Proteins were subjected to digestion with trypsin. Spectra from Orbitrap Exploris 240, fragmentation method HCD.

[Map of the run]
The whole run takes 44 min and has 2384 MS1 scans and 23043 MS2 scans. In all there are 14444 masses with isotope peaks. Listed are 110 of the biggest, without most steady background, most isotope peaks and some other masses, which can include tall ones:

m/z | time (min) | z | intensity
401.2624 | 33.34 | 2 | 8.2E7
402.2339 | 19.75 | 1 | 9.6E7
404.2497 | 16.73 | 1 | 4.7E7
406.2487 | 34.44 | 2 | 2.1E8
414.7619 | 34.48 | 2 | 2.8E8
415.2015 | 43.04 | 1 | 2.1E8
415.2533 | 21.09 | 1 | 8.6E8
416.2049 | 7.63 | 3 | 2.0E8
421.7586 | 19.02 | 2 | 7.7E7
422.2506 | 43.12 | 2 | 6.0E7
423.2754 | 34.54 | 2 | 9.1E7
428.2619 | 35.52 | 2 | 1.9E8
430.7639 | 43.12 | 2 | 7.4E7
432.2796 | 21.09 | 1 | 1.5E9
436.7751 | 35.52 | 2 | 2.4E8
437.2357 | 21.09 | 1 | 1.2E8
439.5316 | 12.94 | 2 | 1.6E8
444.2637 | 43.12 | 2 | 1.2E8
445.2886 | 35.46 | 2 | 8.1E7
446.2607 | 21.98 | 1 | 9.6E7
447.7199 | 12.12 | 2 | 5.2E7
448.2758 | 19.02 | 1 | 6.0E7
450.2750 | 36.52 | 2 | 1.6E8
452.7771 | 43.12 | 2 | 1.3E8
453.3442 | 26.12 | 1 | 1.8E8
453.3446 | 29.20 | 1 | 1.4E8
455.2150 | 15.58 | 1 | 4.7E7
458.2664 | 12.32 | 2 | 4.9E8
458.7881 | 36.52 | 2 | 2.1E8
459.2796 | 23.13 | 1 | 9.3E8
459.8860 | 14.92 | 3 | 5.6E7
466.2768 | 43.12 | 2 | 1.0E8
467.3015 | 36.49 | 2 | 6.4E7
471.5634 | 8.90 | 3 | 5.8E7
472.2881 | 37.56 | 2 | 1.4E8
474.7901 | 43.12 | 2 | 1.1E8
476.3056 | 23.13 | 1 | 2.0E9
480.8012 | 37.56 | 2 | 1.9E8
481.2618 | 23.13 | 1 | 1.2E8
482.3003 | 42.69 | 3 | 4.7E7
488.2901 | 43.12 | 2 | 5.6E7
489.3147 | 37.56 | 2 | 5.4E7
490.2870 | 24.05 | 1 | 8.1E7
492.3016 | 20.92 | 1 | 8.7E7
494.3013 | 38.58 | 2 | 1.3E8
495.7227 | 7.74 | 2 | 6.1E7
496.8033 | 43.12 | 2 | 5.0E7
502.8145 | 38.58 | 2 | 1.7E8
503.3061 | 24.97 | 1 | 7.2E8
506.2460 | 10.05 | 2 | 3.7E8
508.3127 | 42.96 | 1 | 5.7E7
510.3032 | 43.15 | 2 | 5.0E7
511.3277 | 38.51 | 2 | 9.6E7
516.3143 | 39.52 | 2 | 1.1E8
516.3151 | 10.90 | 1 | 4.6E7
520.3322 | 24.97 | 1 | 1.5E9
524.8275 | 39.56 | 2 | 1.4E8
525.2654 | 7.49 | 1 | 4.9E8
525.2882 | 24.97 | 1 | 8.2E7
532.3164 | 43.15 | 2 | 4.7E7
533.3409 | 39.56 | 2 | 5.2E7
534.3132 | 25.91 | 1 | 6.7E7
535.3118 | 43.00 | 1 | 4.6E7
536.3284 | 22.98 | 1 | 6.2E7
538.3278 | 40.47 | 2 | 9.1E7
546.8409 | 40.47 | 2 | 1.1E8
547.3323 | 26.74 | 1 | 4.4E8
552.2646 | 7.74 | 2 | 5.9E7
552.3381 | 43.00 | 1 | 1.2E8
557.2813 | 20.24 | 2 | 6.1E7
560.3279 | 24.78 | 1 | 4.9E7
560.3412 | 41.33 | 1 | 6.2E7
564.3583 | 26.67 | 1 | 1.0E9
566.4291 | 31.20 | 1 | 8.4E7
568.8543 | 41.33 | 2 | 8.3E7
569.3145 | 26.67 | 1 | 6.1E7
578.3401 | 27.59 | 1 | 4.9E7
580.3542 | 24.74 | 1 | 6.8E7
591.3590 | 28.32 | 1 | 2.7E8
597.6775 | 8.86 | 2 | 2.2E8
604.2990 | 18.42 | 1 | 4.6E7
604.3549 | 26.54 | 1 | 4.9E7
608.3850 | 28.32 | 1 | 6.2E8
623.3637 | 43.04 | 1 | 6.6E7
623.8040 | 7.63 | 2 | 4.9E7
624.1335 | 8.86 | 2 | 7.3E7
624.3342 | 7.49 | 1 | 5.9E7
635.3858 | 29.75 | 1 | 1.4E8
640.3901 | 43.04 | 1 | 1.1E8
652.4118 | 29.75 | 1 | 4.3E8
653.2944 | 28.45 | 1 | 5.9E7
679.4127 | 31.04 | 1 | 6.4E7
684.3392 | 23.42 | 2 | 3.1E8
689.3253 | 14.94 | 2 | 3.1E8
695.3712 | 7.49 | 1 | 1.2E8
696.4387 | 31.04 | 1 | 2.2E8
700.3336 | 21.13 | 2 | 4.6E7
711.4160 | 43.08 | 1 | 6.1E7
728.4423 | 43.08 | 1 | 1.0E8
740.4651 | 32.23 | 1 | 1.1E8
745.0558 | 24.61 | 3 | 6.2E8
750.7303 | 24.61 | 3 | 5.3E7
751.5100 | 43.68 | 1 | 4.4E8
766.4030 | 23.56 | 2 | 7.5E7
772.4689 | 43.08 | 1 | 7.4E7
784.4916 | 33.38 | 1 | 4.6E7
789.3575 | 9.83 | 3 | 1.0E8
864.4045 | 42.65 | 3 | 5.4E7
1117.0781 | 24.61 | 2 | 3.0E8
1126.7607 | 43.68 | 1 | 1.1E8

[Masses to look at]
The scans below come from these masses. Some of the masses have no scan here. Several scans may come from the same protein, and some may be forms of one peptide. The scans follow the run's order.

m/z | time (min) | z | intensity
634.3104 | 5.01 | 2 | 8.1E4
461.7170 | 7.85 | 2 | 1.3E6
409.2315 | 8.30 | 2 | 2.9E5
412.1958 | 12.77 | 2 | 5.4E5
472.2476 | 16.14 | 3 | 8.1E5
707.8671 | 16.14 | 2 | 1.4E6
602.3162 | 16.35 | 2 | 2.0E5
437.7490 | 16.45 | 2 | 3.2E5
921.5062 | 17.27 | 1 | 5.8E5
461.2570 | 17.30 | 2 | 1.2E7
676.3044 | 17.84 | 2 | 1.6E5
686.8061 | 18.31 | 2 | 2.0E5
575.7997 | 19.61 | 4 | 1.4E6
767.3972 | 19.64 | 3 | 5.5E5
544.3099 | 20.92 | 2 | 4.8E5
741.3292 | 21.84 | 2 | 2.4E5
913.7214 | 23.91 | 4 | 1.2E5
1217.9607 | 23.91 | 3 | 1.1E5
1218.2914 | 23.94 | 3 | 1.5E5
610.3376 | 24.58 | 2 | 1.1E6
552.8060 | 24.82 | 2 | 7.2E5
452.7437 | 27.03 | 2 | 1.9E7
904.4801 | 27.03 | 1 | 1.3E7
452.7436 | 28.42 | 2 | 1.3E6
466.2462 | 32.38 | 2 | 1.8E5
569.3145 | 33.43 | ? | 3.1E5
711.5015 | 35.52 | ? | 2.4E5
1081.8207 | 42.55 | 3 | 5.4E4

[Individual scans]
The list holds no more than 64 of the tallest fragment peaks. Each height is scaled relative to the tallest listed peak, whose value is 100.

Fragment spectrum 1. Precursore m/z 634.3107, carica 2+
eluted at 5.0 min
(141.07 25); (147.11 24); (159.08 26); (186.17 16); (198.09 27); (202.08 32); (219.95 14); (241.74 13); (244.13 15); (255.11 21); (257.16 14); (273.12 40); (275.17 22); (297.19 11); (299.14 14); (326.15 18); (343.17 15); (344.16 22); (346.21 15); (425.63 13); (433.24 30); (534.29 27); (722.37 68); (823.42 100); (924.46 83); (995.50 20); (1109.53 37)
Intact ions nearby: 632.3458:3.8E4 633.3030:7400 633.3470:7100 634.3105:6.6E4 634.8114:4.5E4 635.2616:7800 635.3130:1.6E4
Peak assignments: 147.11 y1 +K; 275.17 y2 +Q; 346.21 y3 +A; 433.24 y4 +S; 534.29 y5 +T; 722.37 y7 +ST; 823.42 y8 +T; 924.46 y9 +T; 995.50 y10 +A; 1109.53 y12 +GG; 159.08 b2 +AS; 273.12 b4 +GG; 344.16 b5 +A; 257.16 y2-18; 141.07 b2-18; 198.09 b3-18; 255.11 b4-18; 326.15 b5-18; 202.08 internal SGG
Suggested sequence: ASGGATTSTTSAQK
Conf.: 99%

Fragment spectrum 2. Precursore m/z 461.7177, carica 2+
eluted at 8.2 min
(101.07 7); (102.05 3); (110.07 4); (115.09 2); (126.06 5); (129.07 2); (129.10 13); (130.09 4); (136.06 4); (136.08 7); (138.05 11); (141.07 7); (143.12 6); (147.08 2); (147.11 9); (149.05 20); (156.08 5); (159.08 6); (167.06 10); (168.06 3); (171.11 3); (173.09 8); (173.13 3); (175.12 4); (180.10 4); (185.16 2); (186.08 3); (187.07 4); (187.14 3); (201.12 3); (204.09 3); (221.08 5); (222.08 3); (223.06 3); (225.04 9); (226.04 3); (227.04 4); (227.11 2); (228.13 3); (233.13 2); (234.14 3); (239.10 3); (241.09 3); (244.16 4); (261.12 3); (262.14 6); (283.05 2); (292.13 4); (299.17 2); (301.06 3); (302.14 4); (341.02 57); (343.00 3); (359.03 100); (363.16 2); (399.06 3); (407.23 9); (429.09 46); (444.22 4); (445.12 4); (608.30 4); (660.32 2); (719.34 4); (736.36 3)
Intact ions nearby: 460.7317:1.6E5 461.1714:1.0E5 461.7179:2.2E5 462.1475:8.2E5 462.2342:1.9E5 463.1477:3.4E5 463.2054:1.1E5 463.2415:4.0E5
Peak assignments: 147.11 y1 +K; 407.23 y3 +PY; 608.30 y5 +SN; 736.36 y6 +Q; 187.07 b2 +AD; 129.10 y1-18; 130.09 y1-17; 719.34 y6-17; 159.08 a2; 101.07 imm(Q); 136.08 imm(Y)
Suggested sequence: ADQSNPYK
Conf.: 50%

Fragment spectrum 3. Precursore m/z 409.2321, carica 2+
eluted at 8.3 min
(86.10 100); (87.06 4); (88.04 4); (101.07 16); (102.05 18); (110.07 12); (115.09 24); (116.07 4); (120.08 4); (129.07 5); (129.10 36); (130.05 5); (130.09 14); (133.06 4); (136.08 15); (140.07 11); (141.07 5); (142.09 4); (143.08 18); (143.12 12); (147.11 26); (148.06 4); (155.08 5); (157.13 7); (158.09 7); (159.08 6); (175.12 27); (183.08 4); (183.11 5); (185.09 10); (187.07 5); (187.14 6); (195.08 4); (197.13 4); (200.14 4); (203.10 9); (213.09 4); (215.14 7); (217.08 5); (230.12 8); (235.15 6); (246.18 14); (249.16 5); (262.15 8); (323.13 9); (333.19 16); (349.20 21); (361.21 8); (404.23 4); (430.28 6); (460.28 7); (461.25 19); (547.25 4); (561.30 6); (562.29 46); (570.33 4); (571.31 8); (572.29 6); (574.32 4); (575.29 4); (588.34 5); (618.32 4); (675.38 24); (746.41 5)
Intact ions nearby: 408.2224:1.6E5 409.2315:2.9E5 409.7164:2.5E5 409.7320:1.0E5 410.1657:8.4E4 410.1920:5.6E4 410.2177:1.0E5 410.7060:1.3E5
Peak assignments: 175.12 y1 +R; 262.15 y2 +S; 333.19 y3 +A; 461.25 y4 +Q; 562.29 y5 +T; 675.38 y6 +L; 746.41 y7 +A; 143.08 b2 +AA; 158.09 y1-17; 115.09 a2; 141.07 internal AS-18; 159.08 internal AS; 187.14 internal LT-28; 197.13 internal LT-18; 215.14 internal LT; 230.12 internal TQ; 86.10 imm(L/I); 101.07 imm(Q)
Suggested sequence: AALTQASR
Conf.: 99%

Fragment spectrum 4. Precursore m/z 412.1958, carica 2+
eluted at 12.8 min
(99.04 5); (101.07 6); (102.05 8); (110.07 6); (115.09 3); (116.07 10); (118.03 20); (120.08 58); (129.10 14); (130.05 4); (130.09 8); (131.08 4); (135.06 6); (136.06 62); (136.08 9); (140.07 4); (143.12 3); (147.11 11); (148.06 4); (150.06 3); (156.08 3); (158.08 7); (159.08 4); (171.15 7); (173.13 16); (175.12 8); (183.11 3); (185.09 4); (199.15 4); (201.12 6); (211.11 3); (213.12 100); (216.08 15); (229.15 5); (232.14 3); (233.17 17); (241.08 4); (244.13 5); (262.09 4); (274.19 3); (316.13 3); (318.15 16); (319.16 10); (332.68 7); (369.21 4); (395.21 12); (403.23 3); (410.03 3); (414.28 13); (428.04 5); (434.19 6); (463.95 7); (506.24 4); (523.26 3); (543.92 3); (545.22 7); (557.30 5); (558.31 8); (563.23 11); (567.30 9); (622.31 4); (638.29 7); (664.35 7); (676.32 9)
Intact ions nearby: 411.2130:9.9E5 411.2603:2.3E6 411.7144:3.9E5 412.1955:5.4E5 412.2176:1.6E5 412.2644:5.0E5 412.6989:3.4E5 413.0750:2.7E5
Peak assignments: 147.11 y1 +K; 319.16 y3 +GD; 434.19 y4 +D; 563.23 y5 +E; 676.32 y6 +L; 129.10 y1-18; 130.09 y1-17; 244.13 y2-18; 545.22 y5-18; 233.17 a2; 102.05 imm(E); 120.08 imm(F)
Suggested sequence: FLEDGDK
Conf.: 99%

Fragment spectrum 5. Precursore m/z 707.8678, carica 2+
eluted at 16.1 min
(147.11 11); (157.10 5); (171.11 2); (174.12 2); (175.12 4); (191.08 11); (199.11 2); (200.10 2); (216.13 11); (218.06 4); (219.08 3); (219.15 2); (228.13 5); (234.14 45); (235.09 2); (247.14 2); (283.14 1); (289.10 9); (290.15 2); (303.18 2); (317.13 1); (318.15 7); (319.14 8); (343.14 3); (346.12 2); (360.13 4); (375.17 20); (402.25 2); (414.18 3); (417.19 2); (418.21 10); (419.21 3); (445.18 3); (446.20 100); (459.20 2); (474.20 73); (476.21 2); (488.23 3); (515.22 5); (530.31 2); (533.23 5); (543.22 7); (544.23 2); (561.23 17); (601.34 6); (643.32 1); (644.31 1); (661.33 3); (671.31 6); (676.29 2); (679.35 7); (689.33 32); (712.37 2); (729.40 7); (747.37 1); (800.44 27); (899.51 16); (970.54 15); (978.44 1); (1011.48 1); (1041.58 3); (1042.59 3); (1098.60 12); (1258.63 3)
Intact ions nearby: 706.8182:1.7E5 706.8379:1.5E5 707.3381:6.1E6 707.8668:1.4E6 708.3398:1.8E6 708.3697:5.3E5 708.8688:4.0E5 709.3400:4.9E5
Peak assignments: 175.12 y1 +R; 303.18 y2 +Q; 402.25 y3 +V; 530.31 y4 +Q; 601.34 y5 +A; 729.40 y6 +Q; 800.44 y7 +A; 899.51 y8 +V; 970.54 y9 +A; 1041.58 y10 +A; 1098.60 y11 +G; 1258.63 y12 +C[Carbamidomethyl]; 679.35 y13^2 +V; 157.10 b2 +GV; 317.13 b3 +C[Carbamidomethyl]; 712.37 y6-17; 200.10 internal GAA; 289.10 internal C[Carbamidomethyl]GA; 1042.59 y10 isotope
Suggested sequence: GVC[Carbamidomethyl]GAAVAQAQVQR
Conf.: 99%

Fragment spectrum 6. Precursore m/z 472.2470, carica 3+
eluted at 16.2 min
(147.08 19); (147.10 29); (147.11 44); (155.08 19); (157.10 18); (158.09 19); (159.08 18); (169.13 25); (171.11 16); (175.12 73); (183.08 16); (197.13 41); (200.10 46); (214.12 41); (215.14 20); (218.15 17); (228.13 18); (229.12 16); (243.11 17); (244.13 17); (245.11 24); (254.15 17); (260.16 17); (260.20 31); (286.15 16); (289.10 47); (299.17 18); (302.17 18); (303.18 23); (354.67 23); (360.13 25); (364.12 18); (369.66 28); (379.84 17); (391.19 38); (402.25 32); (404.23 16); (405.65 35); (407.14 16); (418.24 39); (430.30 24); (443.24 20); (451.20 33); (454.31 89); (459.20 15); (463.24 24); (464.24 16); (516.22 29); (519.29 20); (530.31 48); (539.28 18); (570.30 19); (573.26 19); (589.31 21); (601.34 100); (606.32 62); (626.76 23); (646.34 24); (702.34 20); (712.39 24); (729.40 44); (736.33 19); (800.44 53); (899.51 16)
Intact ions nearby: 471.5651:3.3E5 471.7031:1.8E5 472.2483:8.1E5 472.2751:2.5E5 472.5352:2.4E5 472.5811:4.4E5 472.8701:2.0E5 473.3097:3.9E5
The same neutral mass as scan 5, at another charge and at about the same time. Shared peaks include scan 5's y1, y2, y3, y4, y5, y6, y7 and y8.
Peak assignments: 175.12 y1 +R; 303.18 y2 +Q; 402.25 y3 +V; 530.31 y4 +Q; 601.34 y5 +A; 729.40 y6 +Q; 800.44 y7 +A; 899.51 y8 +V; 157.10 b2 +GV; 516.22 b6; 158.09 y1-17; 286.15 y2-17; 200.10 internal GAA; 289.10 internal C[Carbamidomethyl]GA; 299.17 internal VAQ; 360.13 internal C[Carbamidomethyl]GAA
Suggested sequence: GVC[Carbamidomethyl]GAAVAQAQVQR
Conf.: 99%
Probable co-eluting peptide: ADSKGNYASTGVSR (3+), giving 418.24 y4; 519.29 y5; 573.26 b6; 606.32 y6; 736.33 b7

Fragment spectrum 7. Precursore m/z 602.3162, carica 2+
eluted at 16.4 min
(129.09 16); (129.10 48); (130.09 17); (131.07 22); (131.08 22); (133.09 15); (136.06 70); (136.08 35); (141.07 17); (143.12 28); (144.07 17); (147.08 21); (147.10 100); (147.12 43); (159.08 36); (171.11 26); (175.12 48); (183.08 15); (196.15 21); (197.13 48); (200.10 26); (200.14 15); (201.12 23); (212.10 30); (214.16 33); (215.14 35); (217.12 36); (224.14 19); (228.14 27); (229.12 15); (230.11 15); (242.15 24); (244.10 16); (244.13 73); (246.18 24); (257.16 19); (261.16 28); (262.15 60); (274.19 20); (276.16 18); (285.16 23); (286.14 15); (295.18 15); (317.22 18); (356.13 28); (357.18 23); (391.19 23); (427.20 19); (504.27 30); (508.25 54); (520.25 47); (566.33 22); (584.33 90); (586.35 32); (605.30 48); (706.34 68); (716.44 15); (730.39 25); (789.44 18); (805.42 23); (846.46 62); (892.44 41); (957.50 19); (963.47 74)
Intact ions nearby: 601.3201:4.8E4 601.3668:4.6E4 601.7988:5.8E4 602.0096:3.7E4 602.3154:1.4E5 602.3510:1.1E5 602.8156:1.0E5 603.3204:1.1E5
Peak assignments: 147.12 y1 +K; 276.16 y2 +E; 391.19 y3 +D; 504.27 y4 +I; 605.30 y5 +T; 789.44 y7 +AI; 846.46 y8 +G; 159.08 b2 +AS; 230.11 b3 +A; 129.10 y1-18; 130.09 y1-17; 957.50 y9-17; 141.07 b2-18; 212.10 b3-18; 131.08 a2
Suggested sequence: ASAQGAITIDEK
Conf.: 99%

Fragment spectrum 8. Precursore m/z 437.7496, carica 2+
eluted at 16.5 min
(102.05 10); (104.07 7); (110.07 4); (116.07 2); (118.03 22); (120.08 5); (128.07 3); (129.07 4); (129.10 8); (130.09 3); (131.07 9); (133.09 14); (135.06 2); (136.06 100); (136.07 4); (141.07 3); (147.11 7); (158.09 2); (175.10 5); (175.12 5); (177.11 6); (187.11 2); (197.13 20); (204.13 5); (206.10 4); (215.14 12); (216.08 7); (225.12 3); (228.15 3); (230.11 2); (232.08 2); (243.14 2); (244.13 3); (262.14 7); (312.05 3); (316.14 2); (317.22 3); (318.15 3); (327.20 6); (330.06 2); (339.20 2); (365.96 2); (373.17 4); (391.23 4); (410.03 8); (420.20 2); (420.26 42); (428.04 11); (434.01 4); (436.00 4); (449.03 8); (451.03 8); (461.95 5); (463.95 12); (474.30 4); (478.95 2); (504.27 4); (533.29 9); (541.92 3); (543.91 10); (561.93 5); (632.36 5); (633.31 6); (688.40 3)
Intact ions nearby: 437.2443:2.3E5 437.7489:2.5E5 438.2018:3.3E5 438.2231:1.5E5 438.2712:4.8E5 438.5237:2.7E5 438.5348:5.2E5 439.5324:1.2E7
Peak assignments: 147.11 y1 +K; 204.13 y2 +G; 317.22 y3 +I; 533.29 y5 +SE; 632.36 y6 +V; 243.14 b2 +EI; 129.10 y1-18; 130.09 y1-17; 187.11 y2-17; 225.12 b2-18; 102.05 a1; 215.14 a2
Suggested sequence: EIVSEIGK
Conf.: 90%

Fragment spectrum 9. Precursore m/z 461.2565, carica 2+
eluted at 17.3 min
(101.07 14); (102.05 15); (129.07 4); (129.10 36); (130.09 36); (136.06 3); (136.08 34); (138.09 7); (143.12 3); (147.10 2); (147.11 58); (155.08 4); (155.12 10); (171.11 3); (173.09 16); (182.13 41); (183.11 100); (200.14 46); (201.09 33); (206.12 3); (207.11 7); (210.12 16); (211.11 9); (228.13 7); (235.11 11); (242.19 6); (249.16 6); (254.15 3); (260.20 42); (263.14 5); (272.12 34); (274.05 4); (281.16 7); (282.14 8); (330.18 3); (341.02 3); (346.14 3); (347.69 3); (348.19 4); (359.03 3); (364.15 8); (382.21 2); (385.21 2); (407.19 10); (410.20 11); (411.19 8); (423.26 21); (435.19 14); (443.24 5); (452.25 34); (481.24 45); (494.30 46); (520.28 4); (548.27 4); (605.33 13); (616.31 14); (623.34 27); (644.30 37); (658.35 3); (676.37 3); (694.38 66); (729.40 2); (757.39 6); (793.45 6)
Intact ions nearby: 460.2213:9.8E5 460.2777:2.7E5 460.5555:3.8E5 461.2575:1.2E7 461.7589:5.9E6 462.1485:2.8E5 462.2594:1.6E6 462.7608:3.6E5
Peak assignments: 147.11 y1 +K; 260.20 y2 +L; 423.26 y3 +Y; 494.30 y4 +A; 623.34 y5 +E; 694.38 y6 +A; 347.69 y6^2; 793.45 y7 +V; 228.13 b2 +QV; 129.10 y1-18; 130.09 y1-17; 242.19 y2-18; 605.33 y5-18; 676.37 y6-18; 210.12 b2-18; 211.11 b2-17; 281.16 b3-18; 282.14 b3-17; 410.20 b4-18; 411.19 b4-17; 481.24 b5-18; 644.30 b6-18; 757.39 b7-18; 101.07 a1; 200.14 a2; 452.25 parent-18^2; 143.12 internal VA-28; 171.11 internal VA; 173.09 internal AE-28; 201.09 internal AE; 207.11 internal AY-28; 235.11 internal AY; 272.12 internal AEA; 346.14 internal EAY-18; 348.19 internal AYL; 364.15 internal EAY; 435.19 internal AEAY; 102.05 imm(E); 136.08 imm(Y)
Suggested sequence: QVAEAYLK
Conf.: 99%

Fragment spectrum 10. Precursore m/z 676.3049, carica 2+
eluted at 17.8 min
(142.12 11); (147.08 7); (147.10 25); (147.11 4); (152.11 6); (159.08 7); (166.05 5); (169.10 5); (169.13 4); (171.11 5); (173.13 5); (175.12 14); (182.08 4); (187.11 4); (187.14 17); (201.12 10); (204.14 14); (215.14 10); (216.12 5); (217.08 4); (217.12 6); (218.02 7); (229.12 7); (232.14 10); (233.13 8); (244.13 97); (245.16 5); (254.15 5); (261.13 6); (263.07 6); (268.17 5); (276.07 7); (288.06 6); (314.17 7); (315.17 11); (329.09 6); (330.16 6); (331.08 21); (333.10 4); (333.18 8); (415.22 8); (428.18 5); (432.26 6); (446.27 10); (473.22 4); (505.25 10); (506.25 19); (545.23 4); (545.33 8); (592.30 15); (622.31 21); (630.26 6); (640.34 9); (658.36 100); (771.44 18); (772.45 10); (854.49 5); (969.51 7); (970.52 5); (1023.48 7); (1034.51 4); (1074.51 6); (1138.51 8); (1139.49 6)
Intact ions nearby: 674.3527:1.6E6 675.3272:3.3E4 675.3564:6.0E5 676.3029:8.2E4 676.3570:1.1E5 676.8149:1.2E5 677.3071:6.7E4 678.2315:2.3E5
Peak assignments: 175.12 y1 +R; 232.14 y2 +G; 432.26 y4 +TV; 658.36 y6 +PE; 771.44 y7 +L; 159.08 b2 +TG; 640.34 y6-18; 969.51 y9-64; 630.26 b6-64
Suggested sequence: TGC[Carbamidomethyl]DM[Oxidation]LPETVGR
Conf.: 99%

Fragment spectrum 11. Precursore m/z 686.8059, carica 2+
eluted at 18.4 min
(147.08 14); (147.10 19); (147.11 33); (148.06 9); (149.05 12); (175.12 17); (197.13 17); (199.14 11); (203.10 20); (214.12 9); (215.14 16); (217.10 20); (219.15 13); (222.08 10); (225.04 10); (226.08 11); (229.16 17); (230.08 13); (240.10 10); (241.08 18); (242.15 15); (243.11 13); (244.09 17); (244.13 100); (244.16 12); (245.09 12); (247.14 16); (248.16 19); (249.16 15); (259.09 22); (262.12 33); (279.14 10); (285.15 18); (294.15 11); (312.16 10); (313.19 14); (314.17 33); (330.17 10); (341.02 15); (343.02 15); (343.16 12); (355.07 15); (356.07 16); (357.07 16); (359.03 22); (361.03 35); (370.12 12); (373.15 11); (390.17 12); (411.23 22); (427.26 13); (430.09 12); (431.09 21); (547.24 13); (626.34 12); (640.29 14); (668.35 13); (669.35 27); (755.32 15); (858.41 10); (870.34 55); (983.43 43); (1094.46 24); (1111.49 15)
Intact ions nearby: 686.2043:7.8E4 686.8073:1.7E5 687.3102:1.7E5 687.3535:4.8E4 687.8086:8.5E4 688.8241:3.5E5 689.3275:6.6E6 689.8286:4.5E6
Peak assignments: 147.11 y1 +K; 248.16 y2 +T; 411.23 y3 +Y; 640.29 y5 +ND; 755.32 y6 +D; 870.34 y7 +D; 983.43 y8 +L; 1111.49 y9 +Q; 262.12 b2 +FN; 390.17 b3 +Q; 1094.46 y9-17; 547.24 y9-18^2; 245.09 b2-17; 373.15 b3-17
Suggested sequence: FNQLDDNDYTK
Conf.: 99%

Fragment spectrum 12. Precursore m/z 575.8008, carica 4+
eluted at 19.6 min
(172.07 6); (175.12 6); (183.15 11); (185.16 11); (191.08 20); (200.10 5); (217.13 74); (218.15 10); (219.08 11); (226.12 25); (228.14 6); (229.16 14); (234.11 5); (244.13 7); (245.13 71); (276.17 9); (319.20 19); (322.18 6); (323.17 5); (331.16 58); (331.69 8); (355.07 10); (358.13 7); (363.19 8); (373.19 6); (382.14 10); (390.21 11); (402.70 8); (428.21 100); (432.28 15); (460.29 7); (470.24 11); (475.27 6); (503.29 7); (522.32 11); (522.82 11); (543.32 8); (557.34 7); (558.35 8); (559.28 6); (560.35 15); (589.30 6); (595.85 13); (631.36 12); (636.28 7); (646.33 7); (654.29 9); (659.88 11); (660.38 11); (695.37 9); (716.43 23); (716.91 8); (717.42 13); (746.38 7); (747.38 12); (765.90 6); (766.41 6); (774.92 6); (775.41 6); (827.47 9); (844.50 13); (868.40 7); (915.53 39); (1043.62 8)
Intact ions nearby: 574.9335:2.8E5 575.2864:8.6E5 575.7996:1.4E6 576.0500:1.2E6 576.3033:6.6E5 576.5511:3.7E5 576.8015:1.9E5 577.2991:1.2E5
Peak assignments: 218.15 y2 +AK; 319.20 y3 +T; 432.28 y4 +L; 560.35 y5 +Q; 716.43 y7 +GV; 844.50 y8 +Q; 915.53 y9 +A; 1043.62 y10 +K; 522.32 y10^2; 595.85 y11^2 +F; 631.36 y12^2 +A; 659.88 y13^2 +G; 716.91 y14^2 +N; 219.08 b2 +M[Oxidation]A; 382.14 b3 +Y; 654.29 b6 +KGS; 868.40 b8 +VD; 543.32 y5-17; 827.47 y8-17; 765.90 y15-17^2; 636.28 b6-18; 191.08 a2; 226.12 internal GSV-18; 244.13 internal GSV; 475.27 internal FKAQ; 660.38 y13^2 isotope; 766.41 y15-17^2 isotope
Suggested sequence: M[Oxidation]AYKGSVDNGAFKAQGVQLTAK
Conf.: 99%

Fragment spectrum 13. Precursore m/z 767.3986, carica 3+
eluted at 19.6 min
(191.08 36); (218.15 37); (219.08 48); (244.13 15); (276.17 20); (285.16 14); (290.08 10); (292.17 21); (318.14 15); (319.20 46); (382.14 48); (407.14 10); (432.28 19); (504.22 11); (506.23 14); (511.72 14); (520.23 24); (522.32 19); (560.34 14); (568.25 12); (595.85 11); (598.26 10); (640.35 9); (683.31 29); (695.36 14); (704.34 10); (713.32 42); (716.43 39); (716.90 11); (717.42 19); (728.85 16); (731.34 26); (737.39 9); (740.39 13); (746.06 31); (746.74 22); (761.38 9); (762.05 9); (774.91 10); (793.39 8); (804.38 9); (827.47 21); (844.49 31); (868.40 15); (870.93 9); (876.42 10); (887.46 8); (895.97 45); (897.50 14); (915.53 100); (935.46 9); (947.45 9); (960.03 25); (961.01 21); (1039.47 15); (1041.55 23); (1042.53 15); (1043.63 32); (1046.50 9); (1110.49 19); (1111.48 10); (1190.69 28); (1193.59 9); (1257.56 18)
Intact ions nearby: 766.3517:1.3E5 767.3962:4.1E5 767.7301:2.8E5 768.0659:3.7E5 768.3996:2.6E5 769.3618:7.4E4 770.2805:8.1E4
Same neutral mass as scan 12, at another charge and at about the same time. Shared peaks include scan 12's y5, y7, y8, y9, y10, y10^2, y11^2 and y14^2.
Peak assignments: 218.15 y2 +AK; 319.20 y3 +T; 432.28 y4 +L; 560.34 y5 +Q; 716.43 y7 +GV; 844.49 y8 +Q; 915.53 y9 +A; 1043.63 y10 +K; 522.32 y10^2; 1190.69 y11 +F; 595.85 y11^2; 716.90 y14^2 +NGA; 895.97 y18^2; 960.03 y19^2 +K; 640.35 y19^3; 1041.55 y20^2 +Y; 219.08 b2 +M[Oxidation]A; 382.14 b3 +Y; 868.40 b8; 1039.47 b10 +NG; 520.23 b10^2; 1110.49 b11 +A; 1257.56 b12 +F; 728.85 b14^2 +KA; 870.93 b17^2 +QGV; 827.47 y8-17; 887.46 y18-17^2; 318.14 b3-64; 511.72 b10-17^2; 1046.50 b11-64; 191.08 a2; 746.06 parent-64^3; 761.38 parent-18^3; 244.13 internal GSV; 276.17 internal FK; 285.16 internal QGV; 292.17 internal YK
Suggested sequence: M[Oxidation]AYKGSVDNGAFKAQGVQLTAK
Conf.: 99%

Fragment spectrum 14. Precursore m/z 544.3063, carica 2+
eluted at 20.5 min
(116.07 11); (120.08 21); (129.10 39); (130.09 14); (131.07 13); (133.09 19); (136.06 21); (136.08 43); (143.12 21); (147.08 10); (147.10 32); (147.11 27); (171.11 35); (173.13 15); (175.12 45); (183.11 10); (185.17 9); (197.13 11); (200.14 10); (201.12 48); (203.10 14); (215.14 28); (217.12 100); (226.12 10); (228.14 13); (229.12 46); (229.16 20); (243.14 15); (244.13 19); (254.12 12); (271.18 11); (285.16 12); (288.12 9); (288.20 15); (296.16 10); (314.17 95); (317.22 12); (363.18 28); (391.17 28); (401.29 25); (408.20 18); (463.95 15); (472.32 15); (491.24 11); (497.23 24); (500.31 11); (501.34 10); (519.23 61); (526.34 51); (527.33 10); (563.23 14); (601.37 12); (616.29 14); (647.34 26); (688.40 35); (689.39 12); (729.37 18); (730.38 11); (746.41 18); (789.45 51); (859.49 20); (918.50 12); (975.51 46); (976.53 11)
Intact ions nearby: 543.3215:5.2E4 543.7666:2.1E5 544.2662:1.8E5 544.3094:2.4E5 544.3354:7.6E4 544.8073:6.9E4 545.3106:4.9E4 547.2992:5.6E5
Peak assignments: 147.11 y1 +K; 317.22 y3 +GL; 647.34 y6 +TND; 746.41 y7 +V; 859.49 y8 +L; 229.12 b2 +VE; 129.10 y1-18; 130.09 y1-17; 201.12 a2
Suggested sequence: VELVTNDGLK
Conf.: 99%
Probable co-eluting peptide: LGETSEAILR (2+), giving 171.11 b2; 175.12 y1; 288.20 y2; 401.29 y3; 472.32 y4; 601.37 y5; 688.40 y6; 789.45 y7; 918.50 y8; 975.51 y9

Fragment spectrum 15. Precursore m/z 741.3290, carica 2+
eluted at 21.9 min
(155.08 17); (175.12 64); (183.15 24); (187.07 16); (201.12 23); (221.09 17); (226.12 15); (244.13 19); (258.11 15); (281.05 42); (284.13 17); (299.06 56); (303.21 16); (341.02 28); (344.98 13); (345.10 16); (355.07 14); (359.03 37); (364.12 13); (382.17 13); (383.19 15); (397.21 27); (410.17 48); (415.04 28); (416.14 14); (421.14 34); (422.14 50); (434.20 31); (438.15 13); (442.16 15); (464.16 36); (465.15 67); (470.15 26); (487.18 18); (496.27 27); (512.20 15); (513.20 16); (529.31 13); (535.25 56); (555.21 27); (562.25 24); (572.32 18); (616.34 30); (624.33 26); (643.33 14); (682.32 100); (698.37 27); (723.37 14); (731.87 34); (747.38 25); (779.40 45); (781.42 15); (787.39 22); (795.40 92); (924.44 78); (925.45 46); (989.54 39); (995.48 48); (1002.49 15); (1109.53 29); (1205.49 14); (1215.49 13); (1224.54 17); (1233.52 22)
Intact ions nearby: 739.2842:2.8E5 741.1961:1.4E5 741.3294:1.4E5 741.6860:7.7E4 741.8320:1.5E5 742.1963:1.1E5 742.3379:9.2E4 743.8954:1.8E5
Peak assignments: 175.12 y1 +R; 434.20 y4 +GSD; 535.25 y5 +T; 682.32 y6 +F; 795.40 y7 +L; 924.44 y8 +E; 995.48 y9 +A; 1109.53 y10 +N; 1224.54 y11 +D; 258.11 b3 +AAD; 487.18 b5 +DN; 470.15 b5-17; 345.10 internal DDN; 416.14 internal ADDN
Suggested sequence: AADDNAELFTGSDR
Conf.: 99%

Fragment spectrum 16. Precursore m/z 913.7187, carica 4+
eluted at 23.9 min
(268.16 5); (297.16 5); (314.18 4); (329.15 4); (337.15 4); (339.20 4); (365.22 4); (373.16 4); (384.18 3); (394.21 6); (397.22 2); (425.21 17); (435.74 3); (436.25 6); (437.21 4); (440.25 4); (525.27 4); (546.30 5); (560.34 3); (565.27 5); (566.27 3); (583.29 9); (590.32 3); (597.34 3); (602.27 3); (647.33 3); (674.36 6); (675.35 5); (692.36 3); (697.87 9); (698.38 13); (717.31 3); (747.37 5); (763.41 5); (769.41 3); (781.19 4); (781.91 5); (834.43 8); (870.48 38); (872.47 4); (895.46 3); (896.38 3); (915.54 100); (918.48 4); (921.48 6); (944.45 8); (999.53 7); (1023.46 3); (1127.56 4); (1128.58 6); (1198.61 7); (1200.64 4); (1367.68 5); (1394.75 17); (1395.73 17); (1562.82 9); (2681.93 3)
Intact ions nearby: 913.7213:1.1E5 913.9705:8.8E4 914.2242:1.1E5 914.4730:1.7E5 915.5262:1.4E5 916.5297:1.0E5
Peak assignments: 546.30 y5; 674.36 y6 +Q; 870.48 y8 +PV; 435.74 y8^2; 999.53 y9 +E; 1198.61 y11 +AQ; 1394.75 y13 +PV; 697.87 y13^2; 1562.82 y15 +PA; 781.91 y15^2; 583.29 b6; 921.48 b9 +PIQ; 437.21 b5-18; 565.27 b6-18; 566.27 b6-17; 268.16 internal APV; 297.16 internal APQ; 339.20 internal QPI; 365.22 internal PAPV; 373.16 internal QPM[Oxidation]; 394.21 internal PQPA; 425.21 internal PQAQ; 440.25 internal TIQP; 525.27 internal PVAQE; 698.38 y13^2 isotope
Suggested sequence: SAPQAQPIQPM[Oxidation]QTQTIQPQPAPVAQEPVQTVNGR
Conf.: 90%

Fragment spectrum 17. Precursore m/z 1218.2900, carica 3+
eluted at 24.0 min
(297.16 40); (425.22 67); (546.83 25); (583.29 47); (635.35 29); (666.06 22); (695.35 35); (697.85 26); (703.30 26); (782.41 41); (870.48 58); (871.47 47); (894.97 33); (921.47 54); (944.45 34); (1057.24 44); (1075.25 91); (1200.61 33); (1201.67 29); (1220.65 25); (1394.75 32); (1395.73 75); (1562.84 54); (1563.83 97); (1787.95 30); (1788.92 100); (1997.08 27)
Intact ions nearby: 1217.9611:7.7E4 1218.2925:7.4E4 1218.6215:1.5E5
Against scan 16, the neutral mass is about 1.00 Da heavier. The peaks in common include that scan's b6. Shifted by that mass, divided by the ion's charge: that scan's y8 to 871.47, y13 to 1395.73, y15 to 1563.83, y15^2 to 782.41.
Peak assignments: 871.47 y8; 1395.73 y13; 1563.83 y15 +PA; 782.41 y15^2; 894.97 y17^2 +PQ; 583.29 b6; 297.16 internal APQ; 425.22 internal PQAQ; 635.35 internal PQAQPI
Suggested sequence: SAPQAQPIQPM[Oxidation]QTQTIQPQPAPVAQEPVQTVN[Deamidated]GR
Conf.: 55%

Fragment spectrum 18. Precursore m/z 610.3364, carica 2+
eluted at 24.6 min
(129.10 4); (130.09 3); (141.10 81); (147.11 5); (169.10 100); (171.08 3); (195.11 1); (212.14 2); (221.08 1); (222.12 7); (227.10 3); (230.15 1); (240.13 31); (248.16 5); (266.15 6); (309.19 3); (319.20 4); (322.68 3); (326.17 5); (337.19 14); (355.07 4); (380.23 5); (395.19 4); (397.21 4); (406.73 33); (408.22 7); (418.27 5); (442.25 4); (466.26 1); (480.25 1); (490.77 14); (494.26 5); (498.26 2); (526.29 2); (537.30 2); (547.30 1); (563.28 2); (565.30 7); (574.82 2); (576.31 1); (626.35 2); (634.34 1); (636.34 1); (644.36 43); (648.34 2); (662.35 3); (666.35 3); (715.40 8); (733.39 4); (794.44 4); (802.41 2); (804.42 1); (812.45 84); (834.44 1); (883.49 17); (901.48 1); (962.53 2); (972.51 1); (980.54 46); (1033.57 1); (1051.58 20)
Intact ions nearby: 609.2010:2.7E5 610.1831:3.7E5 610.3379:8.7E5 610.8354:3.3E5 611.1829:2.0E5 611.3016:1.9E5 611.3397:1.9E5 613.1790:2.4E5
Peak assignments: 147.11 y1 +K; 248.16 y2 +T; 319.20 y3 +A; 418.27 y4 +V; 644.36 y6 +PE; 322.68 y6^2; 715.40 y7 +A; 812.45 y8 +P; 406.73 y8^2; 883.49 y9 +A; 442.25 y9^2; 980.54 y10 +P; 490.77 y10^2; 1051.58 y11 +A; 526.29 y11^2; 574.82 y12^2 +P; 169.10 b2 +AP; 240.13 b3 +A; 337.19 b4 +P; 408.22 b5 +A; 576.31 b7 +PA; 802.41 b9 +PE; 901.48 b10 +V; 972.51 b11 +A; 129.10 y1-18; 130.09 y1-17; 230.15 y2-18; 626.35 y6-18; 794.44 y8-18; 962.53 y10-18; 1033.57 y11-18; 222.12 b3-18; 141.10 a2; 212.14 a3; 309.19 a4; 380.23 a5; 227.10 internal PE; 266.15 internal PAP; 326.17 internal PEV; 395.19 internal PAPE; 397.21 internal APEV; 494.26 internal PAPEV; 498.26 internal PEVAT; 563.28 internal PAPAPE; 565.30 internal PAPEVA
Suggested sequence: APAPAPAPEVATK
Conf.: 99%

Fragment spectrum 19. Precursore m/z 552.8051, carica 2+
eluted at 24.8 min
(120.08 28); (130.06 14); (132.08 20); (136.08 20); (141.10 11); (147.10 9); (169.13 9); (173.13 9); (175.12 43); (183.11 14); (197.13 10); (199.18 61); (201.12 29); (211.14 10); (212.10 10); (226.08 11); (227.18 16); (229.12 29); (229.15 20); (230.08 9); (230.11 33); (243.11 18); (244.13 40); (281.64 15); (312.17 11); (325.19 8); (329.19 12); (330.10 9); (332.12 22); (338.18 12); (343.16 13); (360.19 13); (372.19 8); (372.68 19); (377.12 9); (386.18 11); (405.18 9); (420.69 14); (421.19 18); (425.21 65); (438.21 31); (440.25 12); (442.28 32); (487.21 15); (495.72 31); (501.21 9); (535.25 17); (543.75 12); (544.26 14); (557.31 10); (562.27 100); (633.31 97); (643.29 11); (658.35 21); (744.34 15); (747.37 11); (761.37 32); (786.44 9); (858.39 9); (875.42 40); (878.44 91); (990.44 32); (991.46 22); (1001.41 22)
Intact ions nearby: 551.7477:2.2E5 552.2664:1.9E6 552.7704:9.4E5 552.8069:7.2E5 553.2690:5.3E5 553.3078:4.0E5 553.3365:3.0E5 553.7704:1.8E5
Peak assignments: 175.12 y1 +R; 329.19 y3 +PG; 442.28 y4 +L; 557.31 y5 +D; 658.35 y6 +T; 878.44 y8 +GY; 227.18 b2 +II; 312.17 y3-17; 199.18 a2; 136.08 imm(Y)
Suggested sequence: IIGYTDLPGR
Conf.: 99%
Probable co-eluting peptide: LDNQAHSYR (2+), giving 229.12 b2; 338.18 y2; 425.21 y3; 562.27 y4; 633.31 y5; 761.37 y6; 875.42 y7; 990.44 y8

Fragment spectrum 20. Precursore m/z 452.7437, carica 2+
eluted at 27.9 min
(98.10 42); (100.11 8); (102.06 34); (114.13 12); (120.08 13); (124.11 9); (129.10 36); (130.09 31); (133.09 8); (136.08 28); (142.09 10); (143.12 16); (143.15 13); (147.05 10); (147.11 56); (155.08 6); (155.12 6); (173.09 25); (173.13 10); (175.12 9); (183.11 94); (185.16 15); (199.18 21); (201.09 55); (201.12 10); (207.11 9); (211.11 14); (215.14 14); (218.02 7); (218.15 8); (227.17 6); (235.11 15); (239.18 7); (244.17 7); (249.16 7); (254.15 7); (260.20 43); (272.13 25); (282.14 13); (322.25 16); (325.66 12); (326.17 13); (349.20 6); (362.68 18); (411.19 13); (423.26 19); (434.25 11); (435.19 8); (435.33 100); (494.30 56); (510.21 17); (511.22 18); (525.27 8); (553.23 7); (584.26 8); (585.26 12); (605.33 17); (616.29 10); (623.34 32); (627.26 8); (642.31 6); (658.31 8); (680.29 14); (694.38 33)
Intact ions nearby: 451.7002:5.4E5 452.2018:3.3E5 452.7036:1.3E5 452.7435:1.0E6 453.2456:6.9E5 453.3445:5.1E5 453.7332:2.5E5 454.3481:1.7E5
Compared with scan 9, the neutral mass is about 17.03 Da lighter. The peaks in common include scan 9's y1, y2, y3, y4, y5 and y6. Moved by the same mass: that scan's b2 to 211.11.
Peak assignments: 147.11 y1 +K; 260.20 y2 +L; 423.26 y3 +Y; 494.30 y4 +A; 623.34 y5 +E; 694.38 y6 +A; 211.11 b2 +[Gln->pyro-Glu]-QV; 282.14 b3 +A; 411.19 b4 +E; 129.10 y1-18; 130.09 y1-17; 605.33 y5-18; 183.11 a2; 254.15 a3; 272.13 internal AEA; 435.19 internal AEAY; 102.06 imm(E); 136.08 imm(Y)
Suggested sequence: [Gln->pyro-Glu]-QVAEAYLK
Conf.: 99%

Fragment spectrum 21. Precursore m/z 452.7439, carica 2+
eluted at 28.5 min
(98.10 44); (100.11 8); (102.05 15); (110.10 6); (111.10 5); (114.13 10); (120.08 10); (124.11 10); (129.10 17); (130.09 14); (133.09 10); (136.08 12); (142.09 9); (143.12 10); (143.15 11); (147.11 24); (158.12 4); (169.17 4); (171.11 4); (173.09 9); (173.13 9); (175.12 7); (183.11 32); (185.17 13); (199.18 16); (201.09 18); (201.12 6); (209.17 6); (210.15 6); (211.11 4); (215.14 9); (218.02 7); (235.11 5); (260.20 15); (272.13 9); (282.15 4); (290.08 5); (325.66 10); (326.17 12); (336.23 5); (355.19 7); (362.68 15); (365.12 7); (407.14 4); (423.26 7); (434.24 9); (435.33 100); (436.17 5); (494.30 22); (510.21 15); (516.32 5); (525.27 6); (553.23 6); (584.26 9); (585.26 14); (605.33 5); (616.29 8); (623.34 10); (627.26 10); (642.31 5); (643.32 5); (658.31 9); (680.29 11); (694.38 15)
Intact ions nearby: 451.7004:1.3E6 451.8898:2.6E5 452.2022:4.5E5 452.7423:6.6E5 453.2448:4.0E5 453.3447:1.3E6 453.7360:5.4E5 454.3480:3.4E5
The same precursor as scan 20. The peaks in common include that scan's b2, b3, y1, y2, y3, y4, y5 and y6.
Peak assignments: 147.11 y1 +K; 260.20 y2 +L; 423.26 y3 +Y; 494.30 y4 +A; 623.34 y5 +E; 694.38 y6 +A; 211.11 b2 +[Gln->pyro-Glu]-QV; 282.15 b3 +A; 129.10 y1-18; 130.09 y1-17; 605.33 y5-18; 183.11 a2; 272.13 internal AEA; 102.05 imm(E); 136.08 imm(Y)
Suggested sequence: [Gln->pyro-Glu]-QVAEAYLK
Conf.: 99%

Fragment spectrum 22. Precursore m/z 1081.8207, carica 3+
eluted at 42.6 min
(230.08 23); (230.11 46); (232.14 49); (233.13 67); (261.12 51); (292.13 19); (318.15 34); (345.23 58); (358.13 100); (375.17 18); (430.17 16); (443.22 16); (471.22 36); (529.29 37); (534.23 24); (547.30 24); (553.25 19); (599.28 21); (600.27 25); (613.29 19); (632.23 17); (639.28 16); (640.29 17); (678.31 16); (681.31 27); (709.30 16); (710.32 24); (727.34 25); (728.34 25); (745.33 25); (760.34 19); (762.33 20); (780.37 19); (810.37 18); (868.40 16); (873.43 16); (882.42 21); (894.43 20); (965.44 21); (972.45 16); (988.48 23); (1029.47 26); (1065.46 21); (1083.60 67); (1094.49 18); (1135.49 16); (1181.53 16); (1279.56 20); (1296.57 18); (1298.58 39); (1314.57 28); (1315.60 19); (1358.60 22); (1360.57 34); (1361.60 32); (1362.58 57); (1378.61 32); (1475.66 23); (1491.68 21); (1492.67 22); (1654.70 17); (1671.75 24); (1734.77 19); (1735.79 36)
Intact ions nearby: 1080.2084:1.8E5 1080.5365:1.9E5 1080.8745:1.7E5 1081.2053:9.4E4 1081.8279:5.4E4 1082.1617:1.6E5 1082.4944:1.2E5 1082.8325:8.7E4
Peak assignments: 232.14 y2 +GR; 345.23 y3 +L; 678.31 y5 +DW[Dioxidation]; 1362.58 y11; 1475.66 y12 +L; 1358.60 y24^2; 230.08 b2 +ND; 358.13 b3 +Q; 471.22 b4 +L; 599.28 b6 +GA; 727.34 b8 +GA; 1279.56 b13; 1492.67 b15 +VN; 1734.77 y14-17; 1314.57 y23-17^2; 1378.61 y25-17^2; 639.28 b7-17; 710.32 b8-17; 1361.60 b14-17; 443.22 a4; 1735.79 y14-17 isotope
Suggested sequence: NDQLGAGAFGGYQVNP[Oxidation]YLGFEMGYDW[Dioxidation]LGR
Conf.: 40%

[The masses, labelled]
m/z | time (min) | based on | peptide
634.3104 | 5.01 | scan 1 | ASGGATTSTTSAQK
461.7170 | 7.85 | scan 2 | ADQSNPYK (only a guess)
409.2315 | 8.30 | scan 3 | AALTQASR
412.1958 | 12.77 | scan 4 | FLEDGDK
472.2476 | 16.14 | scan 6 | GVC[Carbamidomethyl]GAAVAQAQVQR
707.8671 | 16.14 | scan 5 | GVC[Carbamidomethyl]GAAVAQAQVQR
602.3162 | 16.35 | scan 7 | ASAQGAITIDEK
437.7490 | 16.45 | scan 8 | EIVSEIGK
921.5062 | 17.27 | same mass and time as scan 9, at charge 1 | QVAEAYLK
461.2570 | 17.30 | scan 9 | QVAEAYLK
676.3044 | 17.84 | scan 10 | TGC[Carbamidomethyl]DM[Oxidation]LPETVGR
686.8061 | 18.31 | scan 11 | FNQLDDNDYTK
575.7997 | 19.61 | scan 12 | M[Oxidation]AYKGSVDNGAFKAQGVQLTAK
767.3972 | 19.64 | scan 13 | M[Oxidation]AYKGSVDNGAFKAQGVQLTAK
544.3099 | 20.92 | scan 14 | VELVTNDGLK
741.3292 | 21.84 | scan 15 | AADDNAELFTGSDR
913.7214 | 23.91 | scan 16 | SAPQAQPIQPM[Oxidation]QTQTIQPQPAPVAQEPVQTVNGR
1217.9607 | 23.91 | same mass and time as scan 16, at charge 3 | SAPQAQPIQPM[Oxidation]QTQTIQPQPAPVAQEPVQTVNGR
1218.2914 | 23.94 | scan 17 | SAPQAQPIQPM[Oxidation]QTQTIQPQPAPVAQEPVQTVN[Deamidated]GR (uncertain)
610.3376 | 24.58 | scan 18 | APAPAPAPEVATK
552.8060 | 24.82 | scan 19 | IIGYTDLPGR
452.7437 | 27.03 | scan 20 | [Gln->pyro-Glu]-QVAEAYLK
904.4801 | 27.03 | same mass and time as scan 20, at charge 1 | [Gln->pyro-Glu]-QVAEAYLK
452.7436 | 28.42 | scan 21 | [Gln->pyro-Glu]-QVAEAYLK
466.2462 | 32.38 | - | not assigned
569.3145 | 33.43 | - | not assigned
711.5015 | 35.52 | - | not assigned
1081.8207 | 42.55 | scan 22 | NDQLGAGAFGGYQVNP[Oxidation]YLGFEMGYDW[Dioxidation]LGR (only a guess)